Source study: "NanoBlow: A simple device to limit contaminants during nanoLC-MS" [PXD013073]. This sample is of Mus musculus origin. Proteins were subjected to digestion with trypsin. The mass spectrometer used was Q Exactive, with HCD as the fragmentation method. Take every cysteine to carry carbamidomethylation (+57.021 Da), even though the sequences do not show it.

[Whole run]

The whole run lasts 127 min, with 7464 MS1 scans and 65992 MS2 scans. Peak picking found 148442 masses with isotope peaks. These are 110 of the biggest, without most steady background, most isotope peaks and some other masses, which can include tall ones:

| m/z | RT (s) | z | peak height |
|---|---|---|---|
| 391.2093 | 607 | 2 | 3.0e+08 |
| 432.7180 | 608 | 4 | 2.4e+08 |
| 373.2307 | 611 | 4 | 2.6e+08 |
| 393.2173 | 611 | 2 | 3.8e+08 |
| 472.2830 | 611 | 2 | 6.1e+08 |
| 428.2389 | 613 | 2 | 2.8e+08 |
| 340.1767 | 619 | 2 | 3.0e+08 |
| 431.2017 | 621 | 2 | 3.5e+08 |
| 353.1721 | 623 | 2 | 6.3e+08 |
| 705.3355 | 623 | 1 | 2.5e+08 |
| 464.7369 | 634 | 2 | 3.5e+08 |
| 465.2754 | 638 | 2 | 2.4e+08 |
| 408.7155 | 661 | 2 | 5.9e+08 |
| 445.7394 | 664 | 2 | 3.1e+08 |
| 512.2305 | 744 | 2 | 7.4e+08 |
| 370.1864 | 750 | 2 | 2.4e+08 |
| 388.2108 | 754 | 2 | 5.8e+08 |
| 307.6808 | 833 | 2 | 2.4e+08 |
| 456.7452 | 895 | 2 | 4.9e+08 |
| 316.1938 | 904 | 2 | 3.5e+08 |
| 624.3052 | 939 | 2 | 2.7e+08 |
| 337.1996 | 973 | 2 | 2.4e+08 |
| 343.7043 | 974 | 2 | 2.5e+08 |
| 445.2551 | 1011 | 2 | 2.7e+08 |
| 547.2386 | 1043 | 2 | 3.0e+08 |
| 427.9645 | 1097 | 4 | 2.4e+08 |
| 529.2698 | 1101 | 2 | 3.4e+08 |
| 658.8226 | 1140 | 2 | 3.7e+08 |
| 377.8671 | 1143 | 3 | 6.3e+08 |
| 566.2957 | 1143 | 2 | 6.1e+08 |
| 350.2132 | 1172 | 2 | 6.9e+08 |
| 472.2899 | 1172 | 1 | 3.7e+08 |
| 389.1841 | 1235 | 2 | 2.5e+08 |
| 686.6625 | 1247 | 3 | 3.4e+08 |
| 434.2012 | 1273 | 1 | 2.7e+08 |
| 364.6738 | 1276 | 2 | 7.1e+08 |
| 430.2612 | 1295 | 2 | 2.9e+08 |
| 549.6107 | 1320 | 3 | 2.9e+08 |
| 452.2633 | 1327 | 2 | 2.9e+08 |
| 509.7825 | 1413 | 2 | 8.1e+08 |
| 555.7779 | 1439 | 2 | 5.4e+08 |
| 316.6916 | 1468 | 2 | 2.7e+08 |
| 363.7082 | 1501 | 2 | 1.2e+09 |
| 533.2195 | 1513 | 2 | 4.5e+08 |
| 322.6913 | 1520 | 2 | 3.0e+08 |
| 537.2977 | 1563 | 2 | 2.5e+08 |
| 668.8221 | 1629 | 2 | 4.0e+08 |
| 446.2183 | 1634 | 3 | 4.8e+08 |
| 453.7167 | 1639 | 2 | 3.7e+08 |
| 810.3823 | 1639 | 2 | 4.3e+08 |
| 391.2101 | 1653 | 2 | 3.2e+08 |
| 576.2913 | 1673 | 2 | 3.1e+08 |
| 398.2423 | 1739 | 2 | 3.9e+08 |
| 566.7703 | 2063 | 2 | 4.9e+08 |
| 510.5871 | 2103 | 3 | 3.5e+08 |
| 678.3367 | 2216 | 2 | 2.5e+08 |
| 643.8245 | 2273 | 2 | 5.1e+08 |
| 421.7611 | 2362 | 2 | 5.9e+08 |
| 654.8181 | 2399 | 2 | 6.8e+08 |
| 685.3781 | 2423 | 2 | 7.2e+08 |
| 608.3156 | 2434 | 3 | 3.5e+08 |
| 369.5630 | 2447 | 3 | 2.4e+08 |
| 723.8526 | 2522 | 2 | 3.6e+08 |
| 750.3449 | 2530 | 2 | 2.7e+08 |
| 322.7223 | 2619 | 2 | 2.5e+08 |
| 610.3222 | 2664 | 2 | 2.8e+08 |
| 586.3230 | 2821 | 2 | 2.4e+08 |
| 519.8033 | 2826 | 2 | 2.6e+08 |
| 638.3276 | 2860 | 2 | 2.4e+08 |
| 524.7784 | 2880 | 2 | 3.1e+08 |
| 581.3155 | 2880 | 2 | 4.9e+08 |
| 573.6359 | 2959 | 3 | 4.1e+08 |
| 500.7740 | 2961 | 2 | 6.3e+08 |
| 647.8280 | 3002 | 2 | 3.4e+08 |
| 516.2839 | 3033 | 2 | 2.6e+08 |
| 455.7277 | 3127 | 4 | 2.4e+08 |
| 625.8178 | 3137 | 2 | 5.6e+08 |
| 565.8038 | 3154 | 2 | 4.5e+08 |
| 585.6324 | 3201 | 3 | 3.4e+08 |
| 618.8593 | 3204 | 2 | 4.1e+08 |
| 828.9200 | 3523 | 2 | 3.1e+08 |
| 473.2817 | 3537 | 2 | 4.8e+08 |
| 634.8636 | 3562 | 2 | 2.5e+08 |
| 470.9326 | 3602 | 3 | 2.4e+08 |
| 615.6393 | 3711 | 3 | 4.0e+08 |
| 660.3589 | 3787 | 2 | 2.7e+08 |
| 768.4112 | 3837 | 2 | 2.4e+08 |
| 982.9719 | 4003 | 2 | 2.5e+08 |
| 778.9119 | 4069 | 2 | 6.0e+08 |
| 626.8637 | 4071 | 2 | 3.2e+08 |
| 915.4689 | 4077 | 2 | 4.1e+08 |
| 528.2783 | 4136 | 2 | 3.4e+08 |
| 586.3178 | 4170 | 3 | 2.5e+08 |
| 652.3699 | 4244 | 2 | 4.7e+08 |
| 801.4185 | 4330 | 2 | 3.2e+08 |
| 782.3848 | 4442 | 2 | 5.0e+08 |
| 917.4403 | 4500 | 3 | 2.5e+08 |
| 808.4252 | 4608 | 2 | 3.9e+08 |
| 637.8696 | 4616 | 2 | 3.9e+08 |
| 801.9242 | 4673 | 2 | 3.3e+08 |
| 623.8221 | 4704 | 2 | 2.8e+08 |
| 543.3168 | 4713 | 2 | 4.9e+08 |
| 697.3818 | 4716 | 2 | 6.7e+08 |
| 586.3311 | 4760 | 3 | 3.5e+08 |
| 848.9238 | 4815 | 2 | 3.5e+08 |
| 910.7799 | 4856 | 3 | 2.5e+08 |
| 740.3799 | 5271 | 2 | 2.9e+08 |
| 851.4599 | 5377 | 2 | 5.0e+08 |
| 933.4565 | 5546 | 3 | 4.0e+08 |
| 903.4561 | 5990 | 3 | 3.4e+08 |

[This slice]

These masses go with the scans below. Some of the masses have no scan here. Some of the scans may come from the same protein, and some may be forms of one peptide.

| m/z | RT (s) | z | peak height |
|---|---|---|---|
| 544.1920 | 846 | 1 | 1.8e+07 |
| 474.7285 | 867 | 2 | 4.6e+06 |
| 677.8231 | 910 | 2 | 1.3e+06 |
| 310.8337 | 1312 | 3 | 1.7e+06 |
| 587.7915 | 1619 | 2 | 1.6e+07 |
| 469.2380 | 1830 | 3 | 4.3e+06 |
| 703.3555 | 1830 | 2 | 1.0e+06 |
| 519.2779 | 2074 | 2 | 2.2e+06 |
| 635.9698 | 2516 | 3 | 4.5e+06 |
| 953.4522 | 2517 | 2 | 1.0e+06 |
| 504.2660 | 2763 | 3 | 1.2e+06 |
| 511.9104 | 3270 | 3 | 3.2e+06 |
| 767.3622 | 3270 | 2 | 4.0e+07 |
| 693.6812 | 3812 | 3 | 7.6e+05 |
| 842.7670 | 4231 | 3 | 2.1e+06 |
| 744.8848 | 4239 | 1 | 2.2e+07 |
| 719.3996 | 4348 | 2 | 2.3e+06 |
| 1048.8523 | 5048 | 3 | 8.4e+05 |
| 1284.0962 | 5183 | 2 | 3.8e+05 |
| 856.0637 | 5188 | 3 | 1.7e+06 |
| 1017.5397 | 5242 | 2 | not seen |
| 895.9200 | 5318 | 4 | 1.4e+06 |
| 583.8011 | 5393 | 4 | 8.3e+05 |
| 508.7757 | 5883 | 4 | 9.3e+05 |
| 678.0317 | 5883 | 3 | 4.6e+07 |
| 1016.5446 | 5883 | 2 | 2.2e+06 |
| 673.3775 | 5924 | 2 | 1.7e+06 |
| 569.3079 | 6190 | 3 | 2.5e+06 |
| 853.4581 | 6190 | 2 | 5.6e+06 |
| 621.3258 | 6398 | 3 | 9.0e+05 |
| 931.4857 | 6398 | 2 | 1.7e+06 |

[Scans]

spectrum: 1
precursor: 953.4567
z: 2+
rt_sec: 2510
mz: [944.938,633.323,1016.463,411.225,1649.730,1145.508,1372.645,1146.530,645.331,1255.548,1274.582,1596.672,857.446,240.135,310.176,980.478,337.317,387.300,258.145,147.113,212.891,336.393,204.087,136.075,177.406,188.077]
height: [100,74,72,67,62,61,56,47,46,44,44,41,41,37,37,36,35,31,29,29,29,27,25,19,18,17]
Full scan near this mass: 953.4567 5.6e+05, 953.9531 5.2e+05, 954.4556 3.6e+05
Peak labels: y1 at 147.113 | y2 at 310.176 | y3 at 411.225 | y5 at 645.331 | y9 at 1016.463 | y10 at 1145.508 | y12 at 1372.645 | b2 at 258.145 | b5 at 633.323 | b10 at 1146.530 | y11-H2O at 1255.548 | b2-H2O at 240.135 | precursor-NH3++ at 944.938 | imm Y at 136.075
Possible identities:
#1 KEEFVQEGAQDAYTYK [near certain, 99%]

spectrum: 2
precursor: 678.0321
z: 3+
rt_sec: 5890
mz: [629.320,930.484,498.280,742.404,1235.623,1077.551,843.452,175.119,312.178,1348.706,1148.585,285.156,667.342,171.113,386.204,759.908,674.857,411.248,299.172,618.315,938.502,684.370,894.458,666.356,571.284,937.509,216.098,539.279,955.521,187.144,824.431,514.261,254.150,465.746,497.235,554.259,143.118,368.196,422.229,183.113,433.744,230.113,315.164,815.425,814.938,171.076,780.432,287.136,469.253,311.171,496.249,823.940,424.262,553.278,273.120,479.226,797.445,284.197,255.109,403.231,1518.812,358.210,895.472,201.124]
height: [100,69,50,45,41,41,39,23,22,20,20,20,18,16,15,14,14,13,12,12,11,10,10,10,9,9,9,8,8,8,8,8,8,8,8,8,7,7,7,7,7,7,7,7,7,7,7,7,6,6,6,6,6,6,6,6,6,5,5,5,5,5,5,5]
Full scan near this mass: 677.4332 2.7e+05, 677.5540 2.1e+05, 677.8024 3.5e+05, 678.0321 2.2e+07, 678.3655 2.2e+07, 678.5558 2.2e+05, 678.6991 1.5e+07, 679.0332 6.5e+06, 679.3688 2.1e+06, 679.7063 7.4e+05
Peak labels: y1 at 175.119 | y2 at 312.178 | y3 at 411.248 | y4 at 498.280 | y5 at 629.320 | y5++ at 315.164 | y6 at 742.404 | y7 at 843.452 | y7++ at 422.229 | y8 at 930.484 | y8++ at 465.746 | y9 at 1077.551 | y9++ at 539.279 | y10 at 1148.585 | y11 at 1235.623 | y11++ at 618.315 | y12 at 1348.706 | y12++ at 674.857 | y14 at 1518.812 | y14++ at 759.908 | y15++ at 823.940 | b2 at 171.113 | b3 at 285.156 | b4 at 386.204 | b5 at 514.261 | b6 at 571.284 | b7 at 684.370 | b8 at 797.445 | b10 at 955.521 | y15-H2O++ at 814.938 | y15-NH3++ at 815.425 | b4-H2O at 368.196 | b5-H2O at 496.249 | b5-NH3 at 497.235 | b6-H2O at 553.278 | b6-NH3 at 554.259 | b7-H2O at 666.356 | b7-NH3 at 667.342 | b8-NH3 at 780.432 | b10-H2O at 937.509 | b10-NH3 at 938.502 | a2 at 143.118 | a4 at 358.210 | int(IS-H2O) at 183.113 | int(IS) at 201.124 | int(NT) at 216.098 | int(TQ) at 230.113 | int(GNT-H2O) at 255.109 | int(GNT) at 273.120 | int(GII) at 284.197 | int(TQG) at 287.136 | int(QGI) at 299.172
Possible identities:
#1 LGNTQGIISAFSTIMSVHR [near certain, 99%]

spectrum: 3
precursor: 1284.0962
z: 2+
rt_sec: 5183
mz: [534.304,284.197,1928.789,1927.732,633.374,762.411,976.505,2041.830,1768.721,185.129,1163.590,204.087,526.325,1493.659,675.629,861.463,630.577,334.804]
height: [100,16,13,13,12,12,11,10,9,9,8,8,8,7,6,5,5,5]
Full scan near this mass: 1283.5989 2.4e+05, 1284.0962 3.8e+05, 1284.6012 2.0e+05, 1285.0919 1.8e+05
Peak labels: y4 at 534.304 | y5 at 633.374 | y6 at 762.411 | y8 at 976.505 | y13 at 1493.659 | y15 at 1768.721 | y16 at 1928.789 | y17 at 2041.830 | b2 at 185.129 | b3 at 284.197 | b5 at 526.325
Possible identities:
#1 ALVLELCCN[Deamidated]DESGEDVEVPYVR [very likely, 85%]

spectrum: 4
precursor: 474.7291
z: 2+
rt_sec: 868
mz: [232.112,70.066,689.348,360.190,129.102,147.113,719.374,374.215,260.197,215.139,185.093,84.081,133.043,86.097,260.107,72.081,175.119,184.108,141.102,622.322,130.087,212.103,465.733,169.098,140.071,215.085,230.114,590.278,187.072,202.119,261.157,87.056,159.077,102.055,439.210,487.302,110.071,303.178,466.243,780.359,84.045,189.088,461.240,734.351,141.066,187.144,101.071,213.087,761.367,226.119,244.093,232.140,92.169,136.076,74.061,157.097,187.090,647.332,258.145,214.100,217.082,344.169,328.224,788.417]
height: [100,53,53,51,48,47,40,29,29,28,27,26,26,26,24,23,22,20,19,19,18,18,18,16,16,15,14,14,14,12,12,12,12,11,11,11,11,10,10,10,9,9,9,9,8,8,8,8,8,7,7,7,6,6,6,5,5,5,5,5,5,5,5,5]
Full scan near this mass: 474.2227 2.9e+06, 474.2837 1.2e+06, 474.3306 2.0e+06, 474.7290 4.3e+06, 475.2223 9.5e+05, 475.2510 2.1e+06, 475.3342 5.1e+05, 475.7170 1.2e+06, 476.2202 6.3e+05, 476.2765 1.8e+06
Peak labels: y1 at 147.113 | y4 at 461.240 | y5 at 590.278 | y6 at 689.348 | y7 at 788.417 | b2 at 260.107 | y1-H2O at 129.102 | y1-NH3 at 130.087 | y2-H2O at 258.145 | a1 at 133.043 | a2 at 232.112 | imm V at 72.081 | imm E-H2O at 84.045 | imm K-NH3 at 84.081 | imm N at 87.056 | imm E at 102.055
Possible identities:
#1 CVVENAEK [near certain, 99%]

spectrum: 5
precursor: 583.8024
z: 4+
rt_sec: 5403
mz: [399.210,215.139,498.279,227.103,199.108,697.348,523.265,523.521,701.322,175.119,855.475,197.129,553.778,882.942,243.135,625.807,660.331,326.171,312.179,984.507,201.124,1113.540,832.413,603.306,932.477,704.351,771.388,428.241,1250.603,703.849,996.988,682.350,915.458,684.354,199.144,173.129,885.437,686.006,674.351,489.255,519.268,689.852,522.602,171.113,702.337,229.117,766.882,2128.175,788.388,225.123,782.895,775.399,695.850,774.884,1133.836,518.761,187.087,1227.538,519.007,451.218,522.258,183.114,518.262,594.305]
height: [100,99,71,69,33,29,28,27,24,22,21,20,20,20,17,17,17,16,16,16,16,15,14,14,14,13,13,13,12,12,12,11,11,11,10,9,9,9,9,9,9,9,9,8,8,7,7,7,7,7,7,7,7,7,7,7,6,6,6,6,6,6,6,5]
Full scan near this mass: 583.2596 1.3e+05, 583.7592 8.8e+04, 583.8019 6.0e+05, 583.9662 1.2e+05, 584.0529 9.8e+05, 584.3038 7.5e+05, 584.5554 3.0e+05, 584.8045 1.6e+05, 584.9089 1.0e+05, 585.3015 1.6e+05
Peak labels: y1 at 175.119 | y2 at 312.179 | y3 at 399.210 | y4 at 498.279 | y5 at 684.354 | y6 at 771.388 | y7 at 885.437 | y8 at 984.507 | y9 at 1113.540 | y10 at 1250.603 | y10++ at 625.807 | y11++ at 682.350 | y13++ at 775.399 | y14++ at 832.413 | y15++ at 882.942 | y16++ at 932.477 | y17++ at 996.988 | y18+++ at 697.348 | y18++++ at 523.265 | b2 at 243.135 | y13-NH3++ at 766.882 | b2-H2O at 225.123 | b4-H2O at 451.218 | a2 at 215.139 | int(VT-CO) at 173.129 | int(VT-H2O) at 183.114 | int(PE-CO) at 199.108 | int(VT) at 201.124 | int(PE) at 227.103 | int(EV) at 229.117 | int(PEV) at 326.171 | y18++++ iso1 at 523.521
Possible identities:
#1 ELPEVTNSVLHEVNSWVSHR [near certain, 99%]

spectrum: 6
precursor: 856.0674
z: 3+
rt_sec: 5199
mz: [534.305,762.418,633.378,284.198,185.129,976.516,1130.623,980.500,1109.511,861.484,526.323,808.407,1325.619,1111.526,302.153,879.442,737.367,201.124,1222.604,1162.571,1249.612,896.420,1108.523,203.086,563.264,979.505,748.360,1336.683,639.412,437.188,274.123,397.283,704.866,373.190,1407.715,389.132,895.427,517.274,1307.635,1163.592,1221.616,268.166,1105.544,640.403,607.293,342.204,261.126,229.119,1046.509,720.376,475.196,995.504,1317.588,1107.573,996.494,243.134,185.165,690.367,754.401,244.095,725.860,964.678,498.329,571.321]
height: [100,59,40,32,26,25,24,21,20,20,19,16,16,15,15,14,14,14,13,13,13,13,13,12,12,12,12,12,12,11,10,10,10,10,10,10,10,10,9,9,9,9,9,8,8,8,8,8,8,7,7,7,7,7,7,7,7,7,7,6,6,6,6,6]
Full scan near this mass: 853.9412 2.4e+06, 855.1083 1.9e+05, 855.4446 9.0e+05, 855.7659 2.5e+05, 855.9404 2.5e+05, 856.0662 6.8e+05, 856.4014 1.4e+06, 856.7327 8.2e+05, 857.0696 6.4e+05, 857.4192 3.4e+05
Against scan 3, this peptide measures about 1.00 Da lighter. Recurring here: that scan's b2, b3, b5, y4, y5, y6 and y8.
Peak labels: y4 at 534.305 | y5 at 633.378 | y6 at 762.418 | y7 at 861.484 | y8 at 976.516 | y9 at 1105.544 | y10 at 1162.571 | y11 at 1249.612 | b2 at 185.129 | b3 at 284.198 | b4 at 397.283 | b5 at 526.323 | b6 at 639.412 | b11 at 1317.588 | y4-NH3 at 517.274 | a5 at 498.329 | int(VE-CO) at 201.124 | int(VE) at 229.119 | int(LE) at 243.134 | int(PY) at 261.126 | int(LC) at 274.123 | int(VLE) at 342.204 | int(DESG) at 389.132
Possible identities:
#1 ALVLELCCNDESGEDVEVPYVR [near certain, 99%]

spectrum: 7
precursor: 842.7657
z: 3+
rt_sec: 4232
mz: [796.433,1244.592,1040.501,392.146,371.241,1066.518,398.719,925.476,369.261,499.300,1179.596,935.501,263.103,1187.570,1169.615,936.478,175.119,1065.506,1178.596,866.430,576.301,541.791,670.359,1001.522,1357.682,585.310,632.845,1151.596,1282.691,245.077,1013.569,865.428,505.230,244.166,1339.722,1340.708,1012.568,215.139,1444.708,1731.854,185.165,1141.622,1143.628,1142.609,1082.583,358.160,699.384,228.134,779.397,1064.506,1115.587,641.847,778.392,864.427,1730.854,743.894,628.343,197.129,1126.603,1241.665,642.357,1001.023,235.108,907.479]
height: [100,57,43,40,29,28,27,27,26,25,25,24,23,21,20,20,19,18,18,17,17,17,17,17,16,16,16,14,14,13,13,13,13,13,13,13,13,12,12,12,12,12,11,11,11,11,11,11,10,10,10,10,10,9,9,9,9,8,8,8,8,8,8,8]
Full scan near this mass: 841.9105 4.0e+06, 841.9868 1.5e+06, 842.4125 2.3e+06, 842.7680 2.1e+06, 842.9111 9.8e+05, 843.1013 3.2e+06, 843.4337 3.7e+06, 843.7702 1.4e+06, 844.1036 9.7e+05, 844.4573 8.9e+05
Peak labels: y1 at 175.119 | y3 at 371.241 | y4 at 499.300 | y5 at 628.343 | y6 at 699.384 | y7 at 796.433 | y7++ at 398.719 | y8 at 925.476 | y9 at 1040.501 | y10 at 1187.570 | y11 at 1244.592 | y12 at 1357.682 | y13 at 1444.708 | b3 at 369.261 | b10 at 935.501 | b11 at 1082.583 | b11++ at 541.791 | b12 at 1169.615 | b12++ at 585.310 | b13 at 1282.691 | b13++ at 641.847 | b14 at 1339.722 | b14++ at 670.359 | b15++ at 743.894 | b17 at 1730.854 | b12-H2O at 1151.596 | b12-H2O++ at 576.301 | b13-H2O++ at 632.845 | a2 at 185.165 | int(PV) at 197.129 | int(FS) at 235.108 | int(DE) at 245.077 | b17 iso1 at 1731.854
Possible identities:
#1 VLRPPGGGSNFSLGFDEPAEQPVR [near certain, 99%]
Further peaks fit a co-eluting peptide: FDEILEASDGIM[Oxidation]VAR/2 at m/z 841.42, with b2 at 263.103 | b3 at 392.146 | b4 at 505.230 | y8 at 864.427 | y10 at 1064.506

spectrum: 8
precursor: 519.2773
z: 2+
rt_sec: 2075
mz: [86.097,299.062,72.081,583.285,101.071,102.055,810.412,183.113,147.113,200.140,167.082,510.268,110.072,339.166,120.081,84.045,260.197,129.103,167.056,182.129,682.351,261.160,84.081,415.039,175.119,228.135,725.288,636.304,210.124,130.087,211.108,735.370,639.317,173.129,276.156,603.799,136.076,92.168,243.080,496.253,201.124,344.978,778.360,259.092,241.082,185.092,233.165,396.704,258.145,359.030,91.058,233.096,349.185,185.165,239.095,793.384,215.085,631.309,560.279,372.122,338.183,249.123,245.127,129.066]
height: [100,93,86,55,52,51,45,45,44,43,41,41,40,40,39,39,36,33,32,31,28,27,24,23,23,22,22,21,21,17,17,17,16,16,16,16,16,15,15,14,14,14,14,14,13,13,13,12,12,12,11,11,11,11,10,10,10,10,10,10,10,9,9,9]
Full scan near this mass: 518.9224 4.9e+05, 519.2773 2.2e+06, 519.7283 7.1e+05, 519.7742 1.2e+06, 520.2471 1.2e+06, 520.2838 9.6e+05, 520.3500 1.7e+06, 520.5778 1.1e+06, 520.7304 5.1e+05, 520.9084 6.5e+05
Peak labels: y1 at 175.119 | y3 at 349.185 | y4 at 496.253 | y5 at 583.285 | y6 at 682.351 | y7 at 810.412 | b2 at 228.135 | y2-NH3 at 245.127 | y7-NH3 at 793.384 | y7-H2O++ at 396.704 | b2-H2O at 210.124 | b2-NH3 at 211.108 | b3-H2O at 338.183 | b3-NH3 at 339.166 | a1 at 101.071 | a2 at 200.140 | precursor-H2O++ at 510.268 | imm V at 72.081 | imm Q-NH3 at 84.045 | imm F at 120.081
Possible identities:
#1 QVQVSFSSR [near certain, 99%]

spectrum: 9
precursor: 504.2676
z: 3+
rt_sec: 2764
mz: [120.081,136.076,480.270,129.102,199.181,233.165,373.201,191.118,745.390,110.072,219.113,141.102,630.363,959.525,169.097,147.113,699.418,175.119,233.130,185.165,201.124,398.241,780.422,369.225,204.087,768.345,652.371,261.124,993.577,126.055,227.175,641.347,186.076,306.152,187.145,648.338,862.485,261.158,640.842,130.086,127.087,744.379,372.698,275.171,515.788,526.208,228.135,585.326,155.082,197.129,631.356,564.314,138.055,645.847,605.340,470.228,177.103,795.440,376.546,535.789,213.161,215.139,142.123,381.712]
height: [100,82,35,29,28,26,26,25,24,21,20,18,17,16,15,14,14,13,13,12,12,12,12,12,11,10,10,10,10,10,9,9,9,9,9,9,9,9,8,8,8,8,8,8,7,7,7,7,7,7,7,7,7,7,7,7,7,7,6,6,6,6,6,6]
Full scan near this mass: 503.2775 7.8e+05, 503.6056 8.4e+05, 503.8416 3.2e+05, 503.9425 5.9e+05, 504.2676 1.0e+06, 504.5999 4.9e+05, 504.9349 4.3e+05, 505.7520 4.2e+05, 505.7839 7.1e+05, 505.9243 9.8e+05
Peak labels: y1 at 147.113 | y6 at 630.363 | b4 at 526.208 | b6 at 768.345 | y1-H2O at 129.102 | y1-NH3 at 130.086 | y2-NH3 at 201.124 | imm H at 110.072
Possible identities:
#1 MEHQLELGNLQAK [very likely, 90%]

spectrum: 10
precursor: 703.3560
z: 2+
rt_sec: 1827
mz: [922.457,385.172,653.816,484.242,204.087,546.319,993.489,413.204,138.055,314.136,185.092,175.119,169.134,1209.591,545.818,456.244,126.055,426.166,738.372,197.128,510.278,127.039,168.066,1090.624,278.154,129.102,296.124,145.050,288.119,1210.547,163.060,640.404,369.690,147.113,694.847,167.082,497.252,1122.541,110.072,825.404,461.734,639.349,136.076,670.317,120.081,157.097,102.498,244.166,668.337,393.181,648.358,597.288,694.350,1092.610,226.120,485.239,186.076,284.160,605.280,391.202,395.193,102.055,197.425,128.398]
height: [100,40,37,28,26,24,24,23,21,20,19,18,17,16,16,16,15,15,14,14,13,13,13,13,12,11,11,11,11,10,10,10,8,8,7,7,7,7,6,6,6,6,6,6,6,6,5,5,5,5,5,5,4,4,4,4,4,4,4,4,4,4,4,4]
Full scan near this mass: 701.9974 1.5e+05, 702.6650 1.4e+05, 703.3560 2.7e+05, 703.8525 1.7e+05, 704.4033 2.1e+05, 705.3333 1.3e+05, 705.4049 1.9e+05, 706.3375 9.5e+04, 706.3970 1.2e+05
Peak labels: y1 at 175.119 | y4 at 510.278 | y6 at 738.372 | y6++ at 369.690 | y7 at 825.404 | y8 at 922.457 | y8++ at 461.734 | y9++ at 497.252 | y10 at 1122.541 | y12++ at 653.816 | b2 at 197.128 | b3 at 284.160 | b4 at 413.204 | b5 at 484.242 | b4-H2O at 395.193 | a2 at 169.134 | a5 at 456.244 | precursor-H2O++ at 694.350 | int(PS-CO) at 157.097 | int(PS-H2O) at 167.082 | int(PS) at 185.092 | int(SEA) at 288.119 | int(PSE-H2O) at 296.124 | int(PSE) at 314.136 | int(PSEA) at 385.172 | imm E at 102.055 | imm H at 110.072 | precursor-H2O++ iso1 at 694.847
Possible identities:
#1 VPSEAPSPMPTHR [near certain, 99%]

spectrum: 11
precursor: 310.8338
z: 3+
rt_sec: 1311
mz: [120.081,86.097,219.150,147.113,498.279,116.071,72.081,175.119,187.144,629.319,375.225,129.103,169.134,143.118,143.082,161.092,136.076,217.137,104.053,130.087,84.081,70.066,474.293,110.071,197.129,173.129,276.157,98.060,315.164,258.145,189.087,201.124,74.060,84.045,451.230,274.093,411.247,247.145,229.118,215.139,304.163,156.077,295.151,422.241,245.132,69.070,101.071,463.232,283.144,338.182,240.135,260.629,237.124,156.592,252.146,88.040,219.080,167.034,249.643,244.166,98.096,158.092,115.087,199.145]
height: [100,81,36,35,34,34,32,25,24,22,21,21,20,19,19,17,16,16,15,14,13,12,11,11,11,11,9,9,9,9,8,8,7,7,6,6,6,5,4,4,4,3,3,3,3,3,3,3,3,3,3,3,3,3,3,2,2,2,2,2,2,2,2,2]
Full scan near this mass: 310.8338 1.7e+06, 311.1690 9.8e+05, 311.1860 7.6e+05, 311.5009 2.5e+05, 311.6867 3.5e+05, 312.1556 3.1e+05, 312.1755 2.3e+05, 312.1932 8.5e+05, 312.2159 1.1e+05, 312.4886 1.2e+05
Relative to scan 2, this peptide measures about 1101.59 Da lighter. Shared peaks include scan 2's y1, y3, y4, y5 and y5++.
Peak labels: y1 at 175.119 | y2++ at 156.592 | y3 at 411.247 | y4 at 498.279 | y4++ at 249.643 | y5 at 629.319 | y5++ at 315.164 | b2 at 189.087 | y1-NH3 at 158.092 | y2-NH3 at 295.151 | a2 at 161.092 | imm V at 72.081 | imm T at 74.060 | imm L/I at 86.097 | imm M at 104.053 | imm H at 110.071
Possible identities:
#1 STIMSVHR [near certain, 99%]

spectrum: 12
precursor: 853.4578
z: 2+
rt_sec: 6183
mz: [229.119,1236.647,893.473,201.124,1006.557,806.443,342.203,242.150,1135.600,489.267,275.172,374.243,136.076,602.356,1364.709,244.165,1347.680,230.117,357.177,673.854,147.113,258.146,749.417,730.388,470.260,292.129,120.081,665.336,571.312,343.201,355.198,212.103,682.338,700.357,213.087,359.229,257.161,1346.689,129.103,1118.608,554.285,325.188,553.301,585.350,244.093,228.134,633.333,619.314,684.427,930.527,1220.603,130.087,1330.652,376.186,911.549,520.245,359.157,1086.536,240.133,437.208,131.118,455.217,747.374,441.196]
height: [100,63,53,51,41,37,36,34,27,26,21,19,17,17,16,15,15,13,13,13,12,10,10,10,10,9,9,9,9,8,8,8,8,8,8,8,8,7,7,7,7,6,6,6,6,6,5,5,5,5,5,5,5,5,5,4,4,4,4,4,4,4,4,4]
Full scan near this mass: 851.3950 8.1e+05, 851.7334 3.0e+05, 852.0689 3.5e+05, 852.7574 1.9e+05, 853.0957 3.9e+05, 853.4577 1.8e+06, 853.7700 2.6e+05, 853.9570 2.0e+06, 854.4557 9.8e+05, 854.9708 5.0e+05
Peak labels: y1 at 147.113 | y2 at 275.172 | y3 at 374.243 | y4 at 489.267 | y5 at 602.356 | y6 at 749.417 | y7 at 806.443 | y8 at 893.473 | y9 at 1006.557 | y10 at 1135.600 | y11 at 1236.647 | y12 at 1364.709 | b2 at 229.119 | b3 at 342.203 | b4 at 470.260 | b5 at 571.312 | b6 at 700.357 | y1-H2O at 129.103 | y1-NH3 at 130.087 | y2-H2O at 257.161 | y2-NH3 at 258.146 | y12-H2O at 1346.689 | y12-NH3 at 1347.680 | y12-H2O++ at 673.854 | y13-H2O++ at 730.388 | b5-H2O at 553.301 | b5-NH3 at 554.285 | b6-H2O at 682.338 | a2 at 201.124 | int(VQ) at 228.134 | int(LQ) at 242.150 | int(SGF) at 292.129 | int(LQT-H2O) at 325.188 | int(LQT) at 343.201 | int(QTE) at 359.157 | int(FLD) at 376.186 | imm F at 120.081
Possible identities:
#1 DLLQTELSGFLDVQK [near certain, 99%]

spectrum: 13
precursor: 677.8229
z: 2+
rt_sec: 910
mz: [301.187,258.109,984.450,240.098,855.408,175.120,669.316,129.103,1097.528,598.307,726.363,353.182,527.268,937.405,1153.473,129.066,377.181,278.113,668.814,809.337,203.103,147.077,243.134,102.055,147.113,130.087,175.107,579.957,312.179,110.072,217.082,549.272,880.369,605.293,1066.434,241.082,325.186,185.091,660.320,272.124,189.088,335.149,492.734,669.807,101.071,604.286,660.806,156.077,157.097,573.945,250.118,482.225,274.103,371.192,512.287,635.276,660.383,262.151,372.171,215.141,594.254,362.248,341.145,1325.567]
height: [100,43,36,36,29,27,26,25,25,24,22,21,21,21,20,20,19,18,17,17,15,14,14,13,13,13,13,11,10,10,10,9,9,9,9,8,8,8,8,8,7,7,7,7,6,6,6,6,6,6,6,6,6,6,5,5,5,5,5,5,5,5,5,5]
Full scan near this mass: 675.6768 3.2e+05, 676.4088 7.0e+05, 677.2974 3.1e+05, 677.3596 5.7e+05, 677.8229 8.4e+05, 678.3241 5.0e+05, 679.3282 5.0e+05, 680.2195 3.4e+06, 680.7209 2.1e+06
Peak labels: y1 at 175.120 | y2 at 312.179 | y4 at 527.268 | y5 at 598.307 | y6 at 726.363 | y7 at 855.408 | y8 at 984.450 | y8++ at 492.734 | y9 at 1097.528 | y9++ at 549.272 | b2 at 258.109 | b3 at 371.192 | b2-H2O at 240.098 | b2-NH3 at 241.082 | b3-H2O at 353.182 | b4-H2O at 482.225 | a1 at 102.055 | precursor-H2O++ at 668.814 | precursor-NH3++ at 669.316 | int(LE-CO) at 215.141 | int(LE) at 243.134 | imm Q at 101.071 | imm H at 110.072
Possible identities:
#1 EQLEEQASQHR [near certain, 99%]

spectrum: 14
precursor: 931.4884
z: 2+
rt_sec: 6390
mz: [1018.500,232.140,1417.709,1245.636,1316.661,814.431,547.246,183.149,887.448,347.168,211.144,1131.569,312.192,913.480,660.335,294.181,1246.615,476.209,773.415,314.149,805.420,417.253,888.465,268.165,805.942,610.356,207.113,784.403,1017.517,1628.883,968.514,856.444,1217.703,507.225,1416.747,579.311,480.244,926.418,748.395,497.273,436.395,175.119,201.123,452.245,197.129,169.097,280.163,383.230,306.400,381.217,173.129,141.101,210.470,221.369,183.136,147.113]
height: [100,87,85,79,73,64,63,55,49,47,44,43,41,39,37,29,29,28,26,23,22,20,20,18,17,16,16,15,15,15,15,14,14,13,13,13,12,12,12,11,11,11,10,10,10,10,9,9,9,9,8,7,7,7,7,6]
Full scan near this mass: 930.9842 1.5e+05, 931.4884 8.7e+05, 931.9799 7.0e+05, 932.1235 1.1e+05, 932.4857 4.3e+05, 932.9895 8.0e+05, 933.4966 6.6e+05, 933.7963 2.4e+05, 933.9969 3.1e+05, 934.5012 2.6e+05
Peak labels: y1 at 175.119 | y2 at 232.140 | y3 at 347.168 | y4 at 476.209 | y5 at 547.246 | y6 at 660.335 | y7 at 773.415 | y9 at 1018.500 | y11 at 1245.636 | y12 at 1316.661 | y13 at 1417.709 | y15++ at 814.431 | y15-H2O++ at 805.420 | b3-H2O at 314.149 | a2 at 207.113 | int(PL-CO) at 183.149 | int(PL) at 211.144 | int(PLT-H2O) at 294.181 | int(PLT) at 312.192 | int(PLTA) at 383.230 | int(PLTAN) at 497.273 | int(PLTANL) at 610.356
Possible identities:
#1 FSPLTANLMNLLAEN[Deamidated]GR [near certain, 99%]

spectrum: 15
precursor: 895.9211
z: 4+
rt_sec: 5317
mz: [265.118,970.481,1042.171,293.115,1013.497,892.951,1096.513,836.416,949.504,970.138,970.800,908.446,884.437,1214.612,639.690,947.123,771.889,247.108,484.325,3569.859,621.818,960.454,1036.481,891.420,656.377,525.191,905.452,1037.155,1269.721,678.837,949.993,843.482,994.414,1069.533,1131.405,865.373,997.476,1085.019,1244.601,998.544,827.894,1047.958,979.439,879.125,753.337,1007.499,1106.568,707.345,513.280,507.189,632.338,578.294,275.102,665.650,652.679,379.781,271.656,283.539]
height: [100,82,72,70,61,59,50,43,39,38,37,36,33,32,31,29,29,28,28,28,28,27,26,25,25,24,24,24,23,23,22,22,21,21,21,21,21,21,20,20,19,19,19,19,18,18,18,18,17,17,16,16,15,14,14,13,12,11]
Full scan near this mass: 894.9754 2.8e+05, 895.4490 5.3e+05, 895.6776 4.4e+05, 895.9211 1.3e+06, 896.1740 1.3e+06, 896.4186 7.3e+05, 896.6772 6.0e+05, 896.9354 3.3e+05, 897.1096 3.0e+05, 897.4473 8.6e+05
Peak labels: y10++ at 621.818 | y11++ at 678.837 | y13++ at 771.889 | y14++ at 836.416 | y15++ at 892.951 | y16++ at 949.504 | y22+++ at 884.437 | y25+++ at 970.138 | y27+++ at 1042.171 | y28+++ at 1096.513 | b2 at 293.115 | y14-NH3++ at 827.894 | b2-H2O at 275.102 | b4-H2O at 525.191 | a2 at 265.118 | precursor-NH3++++ at 891.420
Possible identities:
#1 EYYSEADASHCIQQILESVNHCHLNGIVHR at M+1 [long shot, 35%]
#2 EYYSEADASHCIQ[Deamidated]QILESVNHCHLNGIVHR [long shot, 30%]
#3 EYYSEADASHCIQQ[Deamidated]ILESVNHCHLNGIVHR [long shot, 25%]

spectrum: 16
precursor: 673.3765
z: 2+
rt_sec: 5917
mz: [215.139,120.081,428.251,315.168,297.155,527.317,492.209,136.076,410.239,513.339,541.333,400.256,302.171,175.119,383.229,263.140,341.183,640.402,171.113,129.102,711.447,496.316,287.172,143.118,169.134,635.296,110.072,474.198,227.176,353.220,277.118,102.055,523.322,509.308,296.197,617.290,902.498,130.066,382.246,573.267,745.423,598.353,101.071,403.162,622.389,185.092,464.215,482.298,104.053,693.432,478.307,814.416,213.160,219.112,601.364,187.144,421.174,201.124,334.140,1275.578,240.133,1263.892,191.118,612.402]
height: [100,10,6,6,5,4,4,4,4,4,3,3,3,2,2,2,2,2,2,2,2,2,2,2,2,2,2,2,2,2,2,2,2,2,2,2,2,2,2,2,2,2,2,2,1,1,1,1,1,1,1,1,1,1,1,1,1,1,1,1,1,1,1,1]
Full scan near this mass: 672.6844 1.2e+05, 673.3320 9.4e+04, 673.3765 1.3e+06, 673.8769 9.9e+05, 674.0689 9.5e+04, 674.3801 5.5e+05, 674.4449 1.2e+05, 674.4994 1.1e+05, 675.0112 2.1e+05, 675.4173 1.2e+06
Peak labels: y2 at 215.139 | y3 at 302.171 | y6 at 635.296 | b2 at 171.113 | b4 at 315.168 | b5 at 428.251 | b6 at 541.333 | b7 at 640.402 | b8 at 711.447 | y4-H2O at 341.183 | y6-H2O at 617.290 | b4-H2O at 297.155 | b5-H2O at 410.239 | b6-H2O at 523.322 | b7-H2O at 622.389 | b8-H2O at 693.432 | a2 at 143.118 | a4 at 287.172 | a5 at 400.256 | a6 at 513.339 | int(SP) at 185.092 | int(AF-CO) at 191.118 | int(SL) at 201.124 | int(IV) at 213.160 | int(AF) at 219.112 | int(LI) at 227.176 | int(FE) at 277.118 | int(FEG) at 334.140 | int(FEGS) at 421.174 | imm E at 102.055 | imm F at 120.081
Possible identities:
#1 LGGSLIVAFEGSPV [near certain, 99%]

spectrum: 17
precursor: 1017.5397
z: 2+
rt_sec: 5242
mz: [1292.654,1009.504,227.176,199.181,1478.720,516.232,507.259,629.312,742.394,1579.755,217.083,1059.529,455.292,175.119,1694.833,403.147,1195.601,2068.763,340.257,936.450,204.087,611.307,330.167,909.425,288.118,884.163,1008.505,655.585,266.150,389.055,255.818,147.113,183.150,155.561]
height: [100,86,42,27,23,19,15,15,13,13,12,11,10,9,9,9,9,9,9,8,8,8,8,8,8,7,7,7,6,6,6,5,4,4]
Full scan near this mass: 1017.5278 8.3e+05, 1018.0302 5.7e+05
Peak labels: y1 at 147.113 | y4 at 507.259 | y8 at 1009.504 | y10 at 1195.601 | y11 at 1292.654 | y13 at 1478.720 | y14 at 1579.755 | b2 at 227.176 | b3 at 340.257 | b4 at 455.292 | b7 at 742.394 | a2 at 199.181 | precursor-H2O++ at 1008.505 | int(DT) at 217.083 | int(TGE) at 288.118 | int(IDT) at 330.167 | int(DTGE) at 403.147
Possible identities:
#1 ILIDTGEPSVPEYISCLK [near certain, 99%]

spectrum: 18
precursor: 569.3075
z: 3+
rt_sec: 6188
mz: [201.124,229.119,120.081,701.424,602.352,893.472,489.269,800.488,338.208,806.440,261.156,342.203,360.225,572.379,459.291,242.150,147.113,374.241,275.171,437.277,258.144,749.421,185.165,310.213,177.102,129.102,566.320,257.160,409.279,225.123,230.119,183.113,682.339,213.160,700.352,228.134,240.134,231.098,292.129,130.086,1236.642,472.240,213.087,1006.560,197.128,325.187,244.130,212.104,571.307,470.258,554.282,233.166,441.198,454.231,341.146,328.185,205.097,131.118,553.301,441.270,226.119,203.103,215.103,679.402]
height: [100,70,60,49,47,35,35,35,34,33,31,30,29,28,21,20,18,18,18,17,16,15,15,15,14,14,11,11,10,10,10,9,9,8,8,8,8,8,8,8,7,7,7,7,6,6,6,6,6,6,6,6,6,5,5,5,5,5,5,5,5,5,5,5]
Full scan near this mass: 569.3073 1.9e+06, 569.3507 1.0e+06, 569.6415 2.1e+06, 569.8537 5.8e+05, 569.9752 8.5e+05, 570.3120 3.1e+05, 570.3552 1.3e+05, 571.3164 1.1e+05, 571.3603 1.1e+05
Same neutral mass as scan 12, at another charge and at about the same time. The peaks in common include scan 12's y3, y4, y5, y6, y7, y8, y9 and y11.
Peak labels: y1 at 147.113 | y2 at 275.171 | y3 at 374.241 | y4 at 489.269 | y5 at 602.352 | y6 at 749.421 | y7 at 806.440 | y8 at 893.472 | y9 at 1006.560 | y11 at 1236.642 | b2 at 229.119 | b3 at 342.203 | b4 at 470.258 | b5 at 571.307 | b6 at 700.352 | y1-H2O at 129.102 | y1-NH3 at 130.086 | y2-H2O at 257.160 | y2-NH3 at 258.144 | y4-NH3 at 472.240 | b5-H2O at 553.301 | b5-NH3 at 554.282 | b6-H2O at 682.339 | a2 at 201.124 | int(GF-CO) at 177.102 | int(TE-CO) at 203.103 | int(GF) at 205.097 | int(TE-H2O) at 213.087 | int(DV) at 215.103 | int(VQ) at 228.134 | int(TE) at 231.098 | int(LQ) at 242.150 | int(SGF) at 292.129 | int(LDV) at 328.185 | imm F at 120.081
Possible identities:
#1 DLLQTELSGFLDVQK [near certain, 99%]

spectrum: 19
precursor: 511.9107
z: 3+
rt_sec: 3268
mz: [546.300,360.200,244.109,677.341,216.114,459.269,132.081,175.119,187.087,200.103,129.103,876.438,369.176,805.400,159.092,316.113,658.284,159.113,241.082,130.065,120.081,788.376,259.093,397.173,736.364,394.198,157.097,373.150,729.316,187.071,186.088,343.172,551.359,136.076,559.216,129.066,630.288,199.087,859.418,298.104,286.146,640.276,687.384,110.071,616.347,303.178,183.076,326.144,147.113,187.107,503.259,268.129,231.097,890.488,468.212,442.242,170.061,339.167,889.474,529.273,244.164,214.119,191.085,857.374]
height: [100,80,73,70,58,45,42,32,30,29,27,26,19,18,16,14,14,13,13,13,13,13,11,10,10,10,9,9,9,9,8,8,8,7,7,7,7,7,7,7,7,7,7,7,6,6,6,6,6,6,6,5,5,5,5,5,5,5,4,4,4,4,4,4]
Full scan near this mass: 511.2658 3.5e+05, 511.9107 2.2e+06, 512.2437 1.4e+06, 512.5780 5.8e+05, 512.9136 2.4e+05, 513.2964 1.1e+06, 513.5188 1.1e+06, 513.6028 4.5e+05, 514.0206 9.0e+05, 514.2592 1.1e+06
Peak labels: y1 at 175.119 | y2 at 303.178 | y3 at 360.200 | y4 at 459.269 | y5 at 546.300 | y6 at 677.341 | y7 at 805.400 | y8 at 876.438 | b2 at 244.109 | b3 at 373.150 | b5 at 559.216 | b6 at 658.284 | b7 at 729.316 | b8 at 857.374 | y3-NH3 at 343.172 | y4-NH3 at 442.242 | y5-NH3 at 529.273 | y7-NH3 at 788.376 | y7-H2O++ at 394.198 | y8-NH3 at 859.418 | b6-H2O at 640.276 | a2 at 216.114 | a6 at 630.288 | int(GV-CO) at 129.103 | int(GV) at 157.097 | int(SV-CO) at 159.113 | int(GQ) at 186.088 | int(EG) at 187.071 | int(SV) at 187.107 | int(AQ) at 200.103 | int(EE-CO) at 231.097 | int(EE-H2O) at 241.082 | int(EE) at 259.093 | int(EEG-H2O) at 298.104 | int(EEG) at 316.113 | imm W at 159.092
Possible identities:
#1 GWEEGVAQMSVGQR [near certain, 99%]

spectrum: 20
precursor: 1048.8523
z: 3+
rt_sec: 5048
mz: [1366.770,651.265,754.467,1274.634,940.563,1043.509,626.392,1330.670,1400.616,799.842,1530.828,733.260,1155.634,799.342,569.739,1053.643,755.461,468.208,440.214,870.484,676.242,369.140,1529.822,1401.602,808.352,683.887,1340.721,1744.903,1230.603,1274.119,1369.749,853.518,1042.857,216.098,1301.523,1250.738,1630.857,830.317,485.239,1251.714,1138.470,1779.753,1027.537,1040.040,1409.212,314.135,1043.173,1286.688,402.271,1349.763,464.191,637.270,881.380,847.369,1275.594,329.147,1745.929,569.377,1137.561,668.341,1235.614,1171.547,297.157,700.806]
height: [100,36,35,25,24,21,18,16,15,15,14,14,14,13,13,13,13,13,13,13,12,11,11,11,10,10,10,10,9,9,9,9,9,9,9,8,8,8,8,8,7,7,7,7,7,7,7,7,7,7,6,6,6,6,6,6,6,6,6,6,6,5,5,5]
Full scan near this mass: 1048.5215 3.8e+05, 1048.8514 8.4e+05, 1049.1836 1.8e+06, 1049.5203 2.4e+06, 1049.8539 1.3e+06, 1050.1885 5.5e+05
Peak labels: y5 at 569.377 | y6 at 626.392 | y8 at 754.467 | y9 at 853.518 | y10 at 940.563 | y11 at 1053.643 | y14 at 1366.770 | y14++ at 683.887 | y15 at 1529.822 | y16 at 1630.857 | y17 at 1744.903 | b5 at 676.242 | b6 at 733.260 | b7 at 830.317 | b8++ at 464.191 | b10 at 1138.470 | b10++ at 569.739 | b11 at 1301.523 | b11++ at 651.265 | b12 at 1400.616 | b12++ at 700.806 | b14++ at 808.352 | y13-H2O at 1251.714 | y14-NH3 at 1349.763 | b14-H2O++ at 799.342 | b14-NH3++ at 799.842 | b15-NH3++ at 881.380 | precursor-H2O+++ at 1042.857 | precursor-NH3+++ at 1043.173 | int(NT) at 216.098 | int(AGPA) at 297.157 | int(PTD) at 314.135 | int(PPPNYV) at 668.341 | precursor-NH3+++ iso1 at 1043.509 | y15 iso1 at 1530.828
Possible identities:
#1 M[Oxidation]DHFEGPPPNYVNTYPTDLSVGAGPAILR [near certain, 99%]

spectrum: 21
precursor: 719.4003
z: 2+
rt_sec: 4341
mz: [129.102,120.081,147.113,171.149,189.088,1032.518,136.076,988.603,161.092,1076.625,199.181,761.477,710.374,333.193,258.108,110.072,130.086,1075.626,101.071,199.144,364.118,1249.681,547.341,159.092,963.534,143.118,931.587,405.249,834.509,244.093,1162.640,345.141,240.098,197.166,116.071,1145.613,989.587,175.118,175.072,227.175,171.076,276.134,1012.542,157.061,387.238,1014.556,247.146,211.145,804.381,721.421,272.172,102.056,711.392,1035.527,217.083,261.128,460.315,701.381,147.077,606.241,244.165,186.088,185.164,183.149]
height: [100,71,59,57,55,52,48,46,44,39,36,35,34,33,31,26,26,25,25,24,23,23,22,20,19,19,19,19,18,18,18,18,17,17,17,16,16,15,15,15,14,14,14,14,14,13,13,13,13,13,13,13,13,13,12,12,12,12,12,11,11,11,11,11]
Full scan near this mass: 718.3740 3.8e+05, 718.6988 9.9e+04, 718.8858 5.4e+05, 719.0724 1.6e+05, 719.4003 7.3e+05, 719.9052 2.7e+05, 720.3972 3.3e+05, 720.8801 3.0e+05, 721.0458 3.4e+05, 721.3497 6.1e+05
Peak labels: y1 at 147.113 | y4 at 460.315 | y5 at 547.341 | y7 at 761.477 | y9 at 931.587 | y10 at 988.603 | y11 at 1075.626 | y13 at 1249.681 | b2 at 189.088 | y1-H2O at 129.102 | y1-NH3 at 130.086 | b2-H2O at 171.076 | b3-H2O at 258.108 | b4-H2O at 345.141 | a2 at 161.092 | precursor-H2O++ at 710.374
Possible identities:
#1 TSSSSGGLTISSLLK [near certain, 99%]

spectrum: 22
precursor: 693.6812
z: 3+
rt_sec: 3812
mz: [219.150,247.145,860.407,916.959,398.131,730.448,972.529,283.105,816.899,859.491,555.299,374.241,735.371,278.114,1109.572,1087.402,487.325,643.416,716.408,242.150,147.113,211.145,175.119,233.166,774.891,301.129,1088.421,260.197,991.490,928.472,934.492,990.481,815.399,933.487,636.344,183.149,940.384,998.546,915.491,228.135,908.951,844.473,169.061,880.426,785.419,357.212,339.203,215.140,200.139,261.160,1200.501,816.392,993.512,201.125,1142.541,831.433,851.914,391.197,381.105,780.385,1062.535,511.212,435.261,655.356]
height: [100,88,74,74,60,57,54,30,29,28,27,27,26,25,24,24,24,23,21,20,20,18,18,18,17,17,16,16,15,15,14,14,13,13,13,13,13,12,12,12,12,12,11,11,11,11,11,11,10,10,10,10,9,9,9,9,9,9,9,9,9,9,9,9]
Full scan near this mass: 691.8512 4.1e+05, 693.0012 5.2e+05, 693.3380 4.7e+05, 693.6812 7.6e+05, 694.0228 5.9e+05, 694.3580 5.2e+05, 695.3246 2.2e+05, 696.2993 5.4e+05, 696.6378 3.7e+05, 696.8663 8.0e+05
Peak labels: y1 at 175.119 | y8 at 716.408 | y9 at 844.473 | y10 at 915.491 | y11 at 972.529 | y12 at 1109.572 | y12++ at 555.299 | y14++ at 655.356 | y15++ at 735.371 | y16++ at 816.899 | y17++ at 860.407 | y18++ at 916.959 | y19++ at 990.481 | b2 at 247.145 | y17-NH3++ at 851.914 | b16-H2O++ at 815.399 | a2 at 219.150 | int(LS) at 201.125 | int(GGL) at 228.135 | int(FL-CO) at 233.166 | int(GLA) at 242.150 | int(FL) at 261.160
Possible identities:
#1 VFLSYCSLHGAQGGGLASVR [very likely, 90%]

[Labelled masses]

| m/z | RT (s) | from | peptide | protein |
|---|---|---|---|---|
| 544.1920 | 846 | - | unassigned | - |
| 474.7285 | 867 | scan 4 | CVVENAEK | Slc6a17 |
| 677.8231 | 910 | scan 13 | EQLEEQASQHR | Clip2 |
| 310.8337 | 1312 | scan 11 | STIMSVHR | Atp5po |
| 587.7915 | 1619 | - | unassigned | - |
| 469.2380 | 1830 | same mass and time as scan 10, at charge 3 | VPSEAPSPMPTHR | Slc6a17 |
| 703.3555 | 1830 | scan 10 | VPSEAPSPMPTHR | Slc6a17 |
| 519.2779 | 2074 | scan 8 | QVQVSFSSR | Dmxl2 |
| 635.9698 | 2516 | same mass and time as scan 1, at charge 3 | KEEFVQEGAQDAYTYK | Slc17a6 |
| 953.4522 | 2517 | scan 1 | KEEFVQEGAQDAYTYK | Slc17a6 |
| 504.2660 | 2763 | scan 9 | MEHQLELGNLQAK | Clip2 |
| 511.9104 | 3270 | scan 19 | GWEEGVAQMSVGQR | Fkbp1a |
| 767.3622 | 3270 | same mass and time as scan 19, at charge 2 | GWEEGVAQMSVGQR | Fkbp1a |
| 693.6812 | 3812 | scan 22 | VFLSYCSLHGAQGGGLASVR | Dmxl2 |
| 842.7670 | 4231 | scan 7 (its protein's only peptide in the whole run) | VLRPPGGGSNFSLGFDEPAEQPVR | Jpt1 (rests on one peptide) |
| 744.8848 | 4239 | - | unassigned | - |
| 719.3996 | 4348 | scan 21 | TSSSSGGLTISSLLK | Vps53 |
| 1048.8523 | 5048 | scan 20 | M[Oxidation]DHFEGPPPNYVNTYPTDLSVGAGPAILR | Dmxl2 |
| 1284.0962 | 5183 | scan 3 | ALVLELCCN[Deamidated]DESGEDVEVPYVR | Uba1 |
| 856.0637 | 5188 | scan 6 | ALVLELCCNDESGEDVEVPYVR | Uba1 |
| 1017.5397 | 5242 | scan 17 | ILIDTGEPSVPEYISCLK | Lactb2 |
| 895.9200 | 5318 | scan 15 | EYYSEADASHCIQQILESVNHCHLNGIVHR at M+1 (modification uncertain) | Camk2d |
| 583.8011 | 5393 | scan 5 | ELPEVTNSVLHEVNSWVSHR | Mgll |
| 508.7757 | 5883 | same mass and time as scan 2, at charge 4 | LGNTQGIISAFSTIMSVHR | Atp5po |
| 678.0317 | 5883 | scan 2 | LGNTQGIISAFSTIMSVHR | Atp5po |
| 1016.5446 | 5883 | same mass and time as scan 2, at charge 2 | LGNTQGIISAFSTIMSVHR | Atp5po |
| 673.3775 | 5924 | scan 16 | LGGSLIVAFEGSPV | Dstn |
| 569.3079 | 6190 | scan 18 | DLLQTELSGFLDVQK | S100a1 |
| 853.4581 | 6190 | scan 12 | DLLQTELSGFLDVQK | S100a1 |
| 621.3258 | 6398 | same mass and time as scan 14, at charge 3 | FSPLTANLMNLLAEN[Deamidated]GR | Atp5po |
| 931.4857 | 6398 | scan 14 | FSPLTANLMNLLAEN[Deamidated]GR | Atp5po |

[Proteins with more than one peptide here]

- Scans 2, 11 and 14: 3 peptides of ATP synthase peripheral stalk subunit OSCP, mitochondrial (Atp5po, Q9DB20). These scans cover residues 101-136 of its 213 residues.
- Scans 4 and 10: 2 peptides of Sodium-dependent neutral amino acid transporter SLC6A17 (Slc6a17, Q8BJI1). These scans cover residues 366-373 and 680-692 of its 727 residues.
- Scans 8, 20 and 22: 3 peptides of DmX-like protein 2 (Dmxl2, Q8BPN8). These scans cover residues 537-545, 2152-2171 and 2557-2585 of its 3032 residues.
- Scans 9 and 13: 2 peptides of CAP-Gly domain-containing linker protein 2 (Clip2, Q9Z0H8). These scans cover residues 659-671 and 706-716 of its 1047 residues.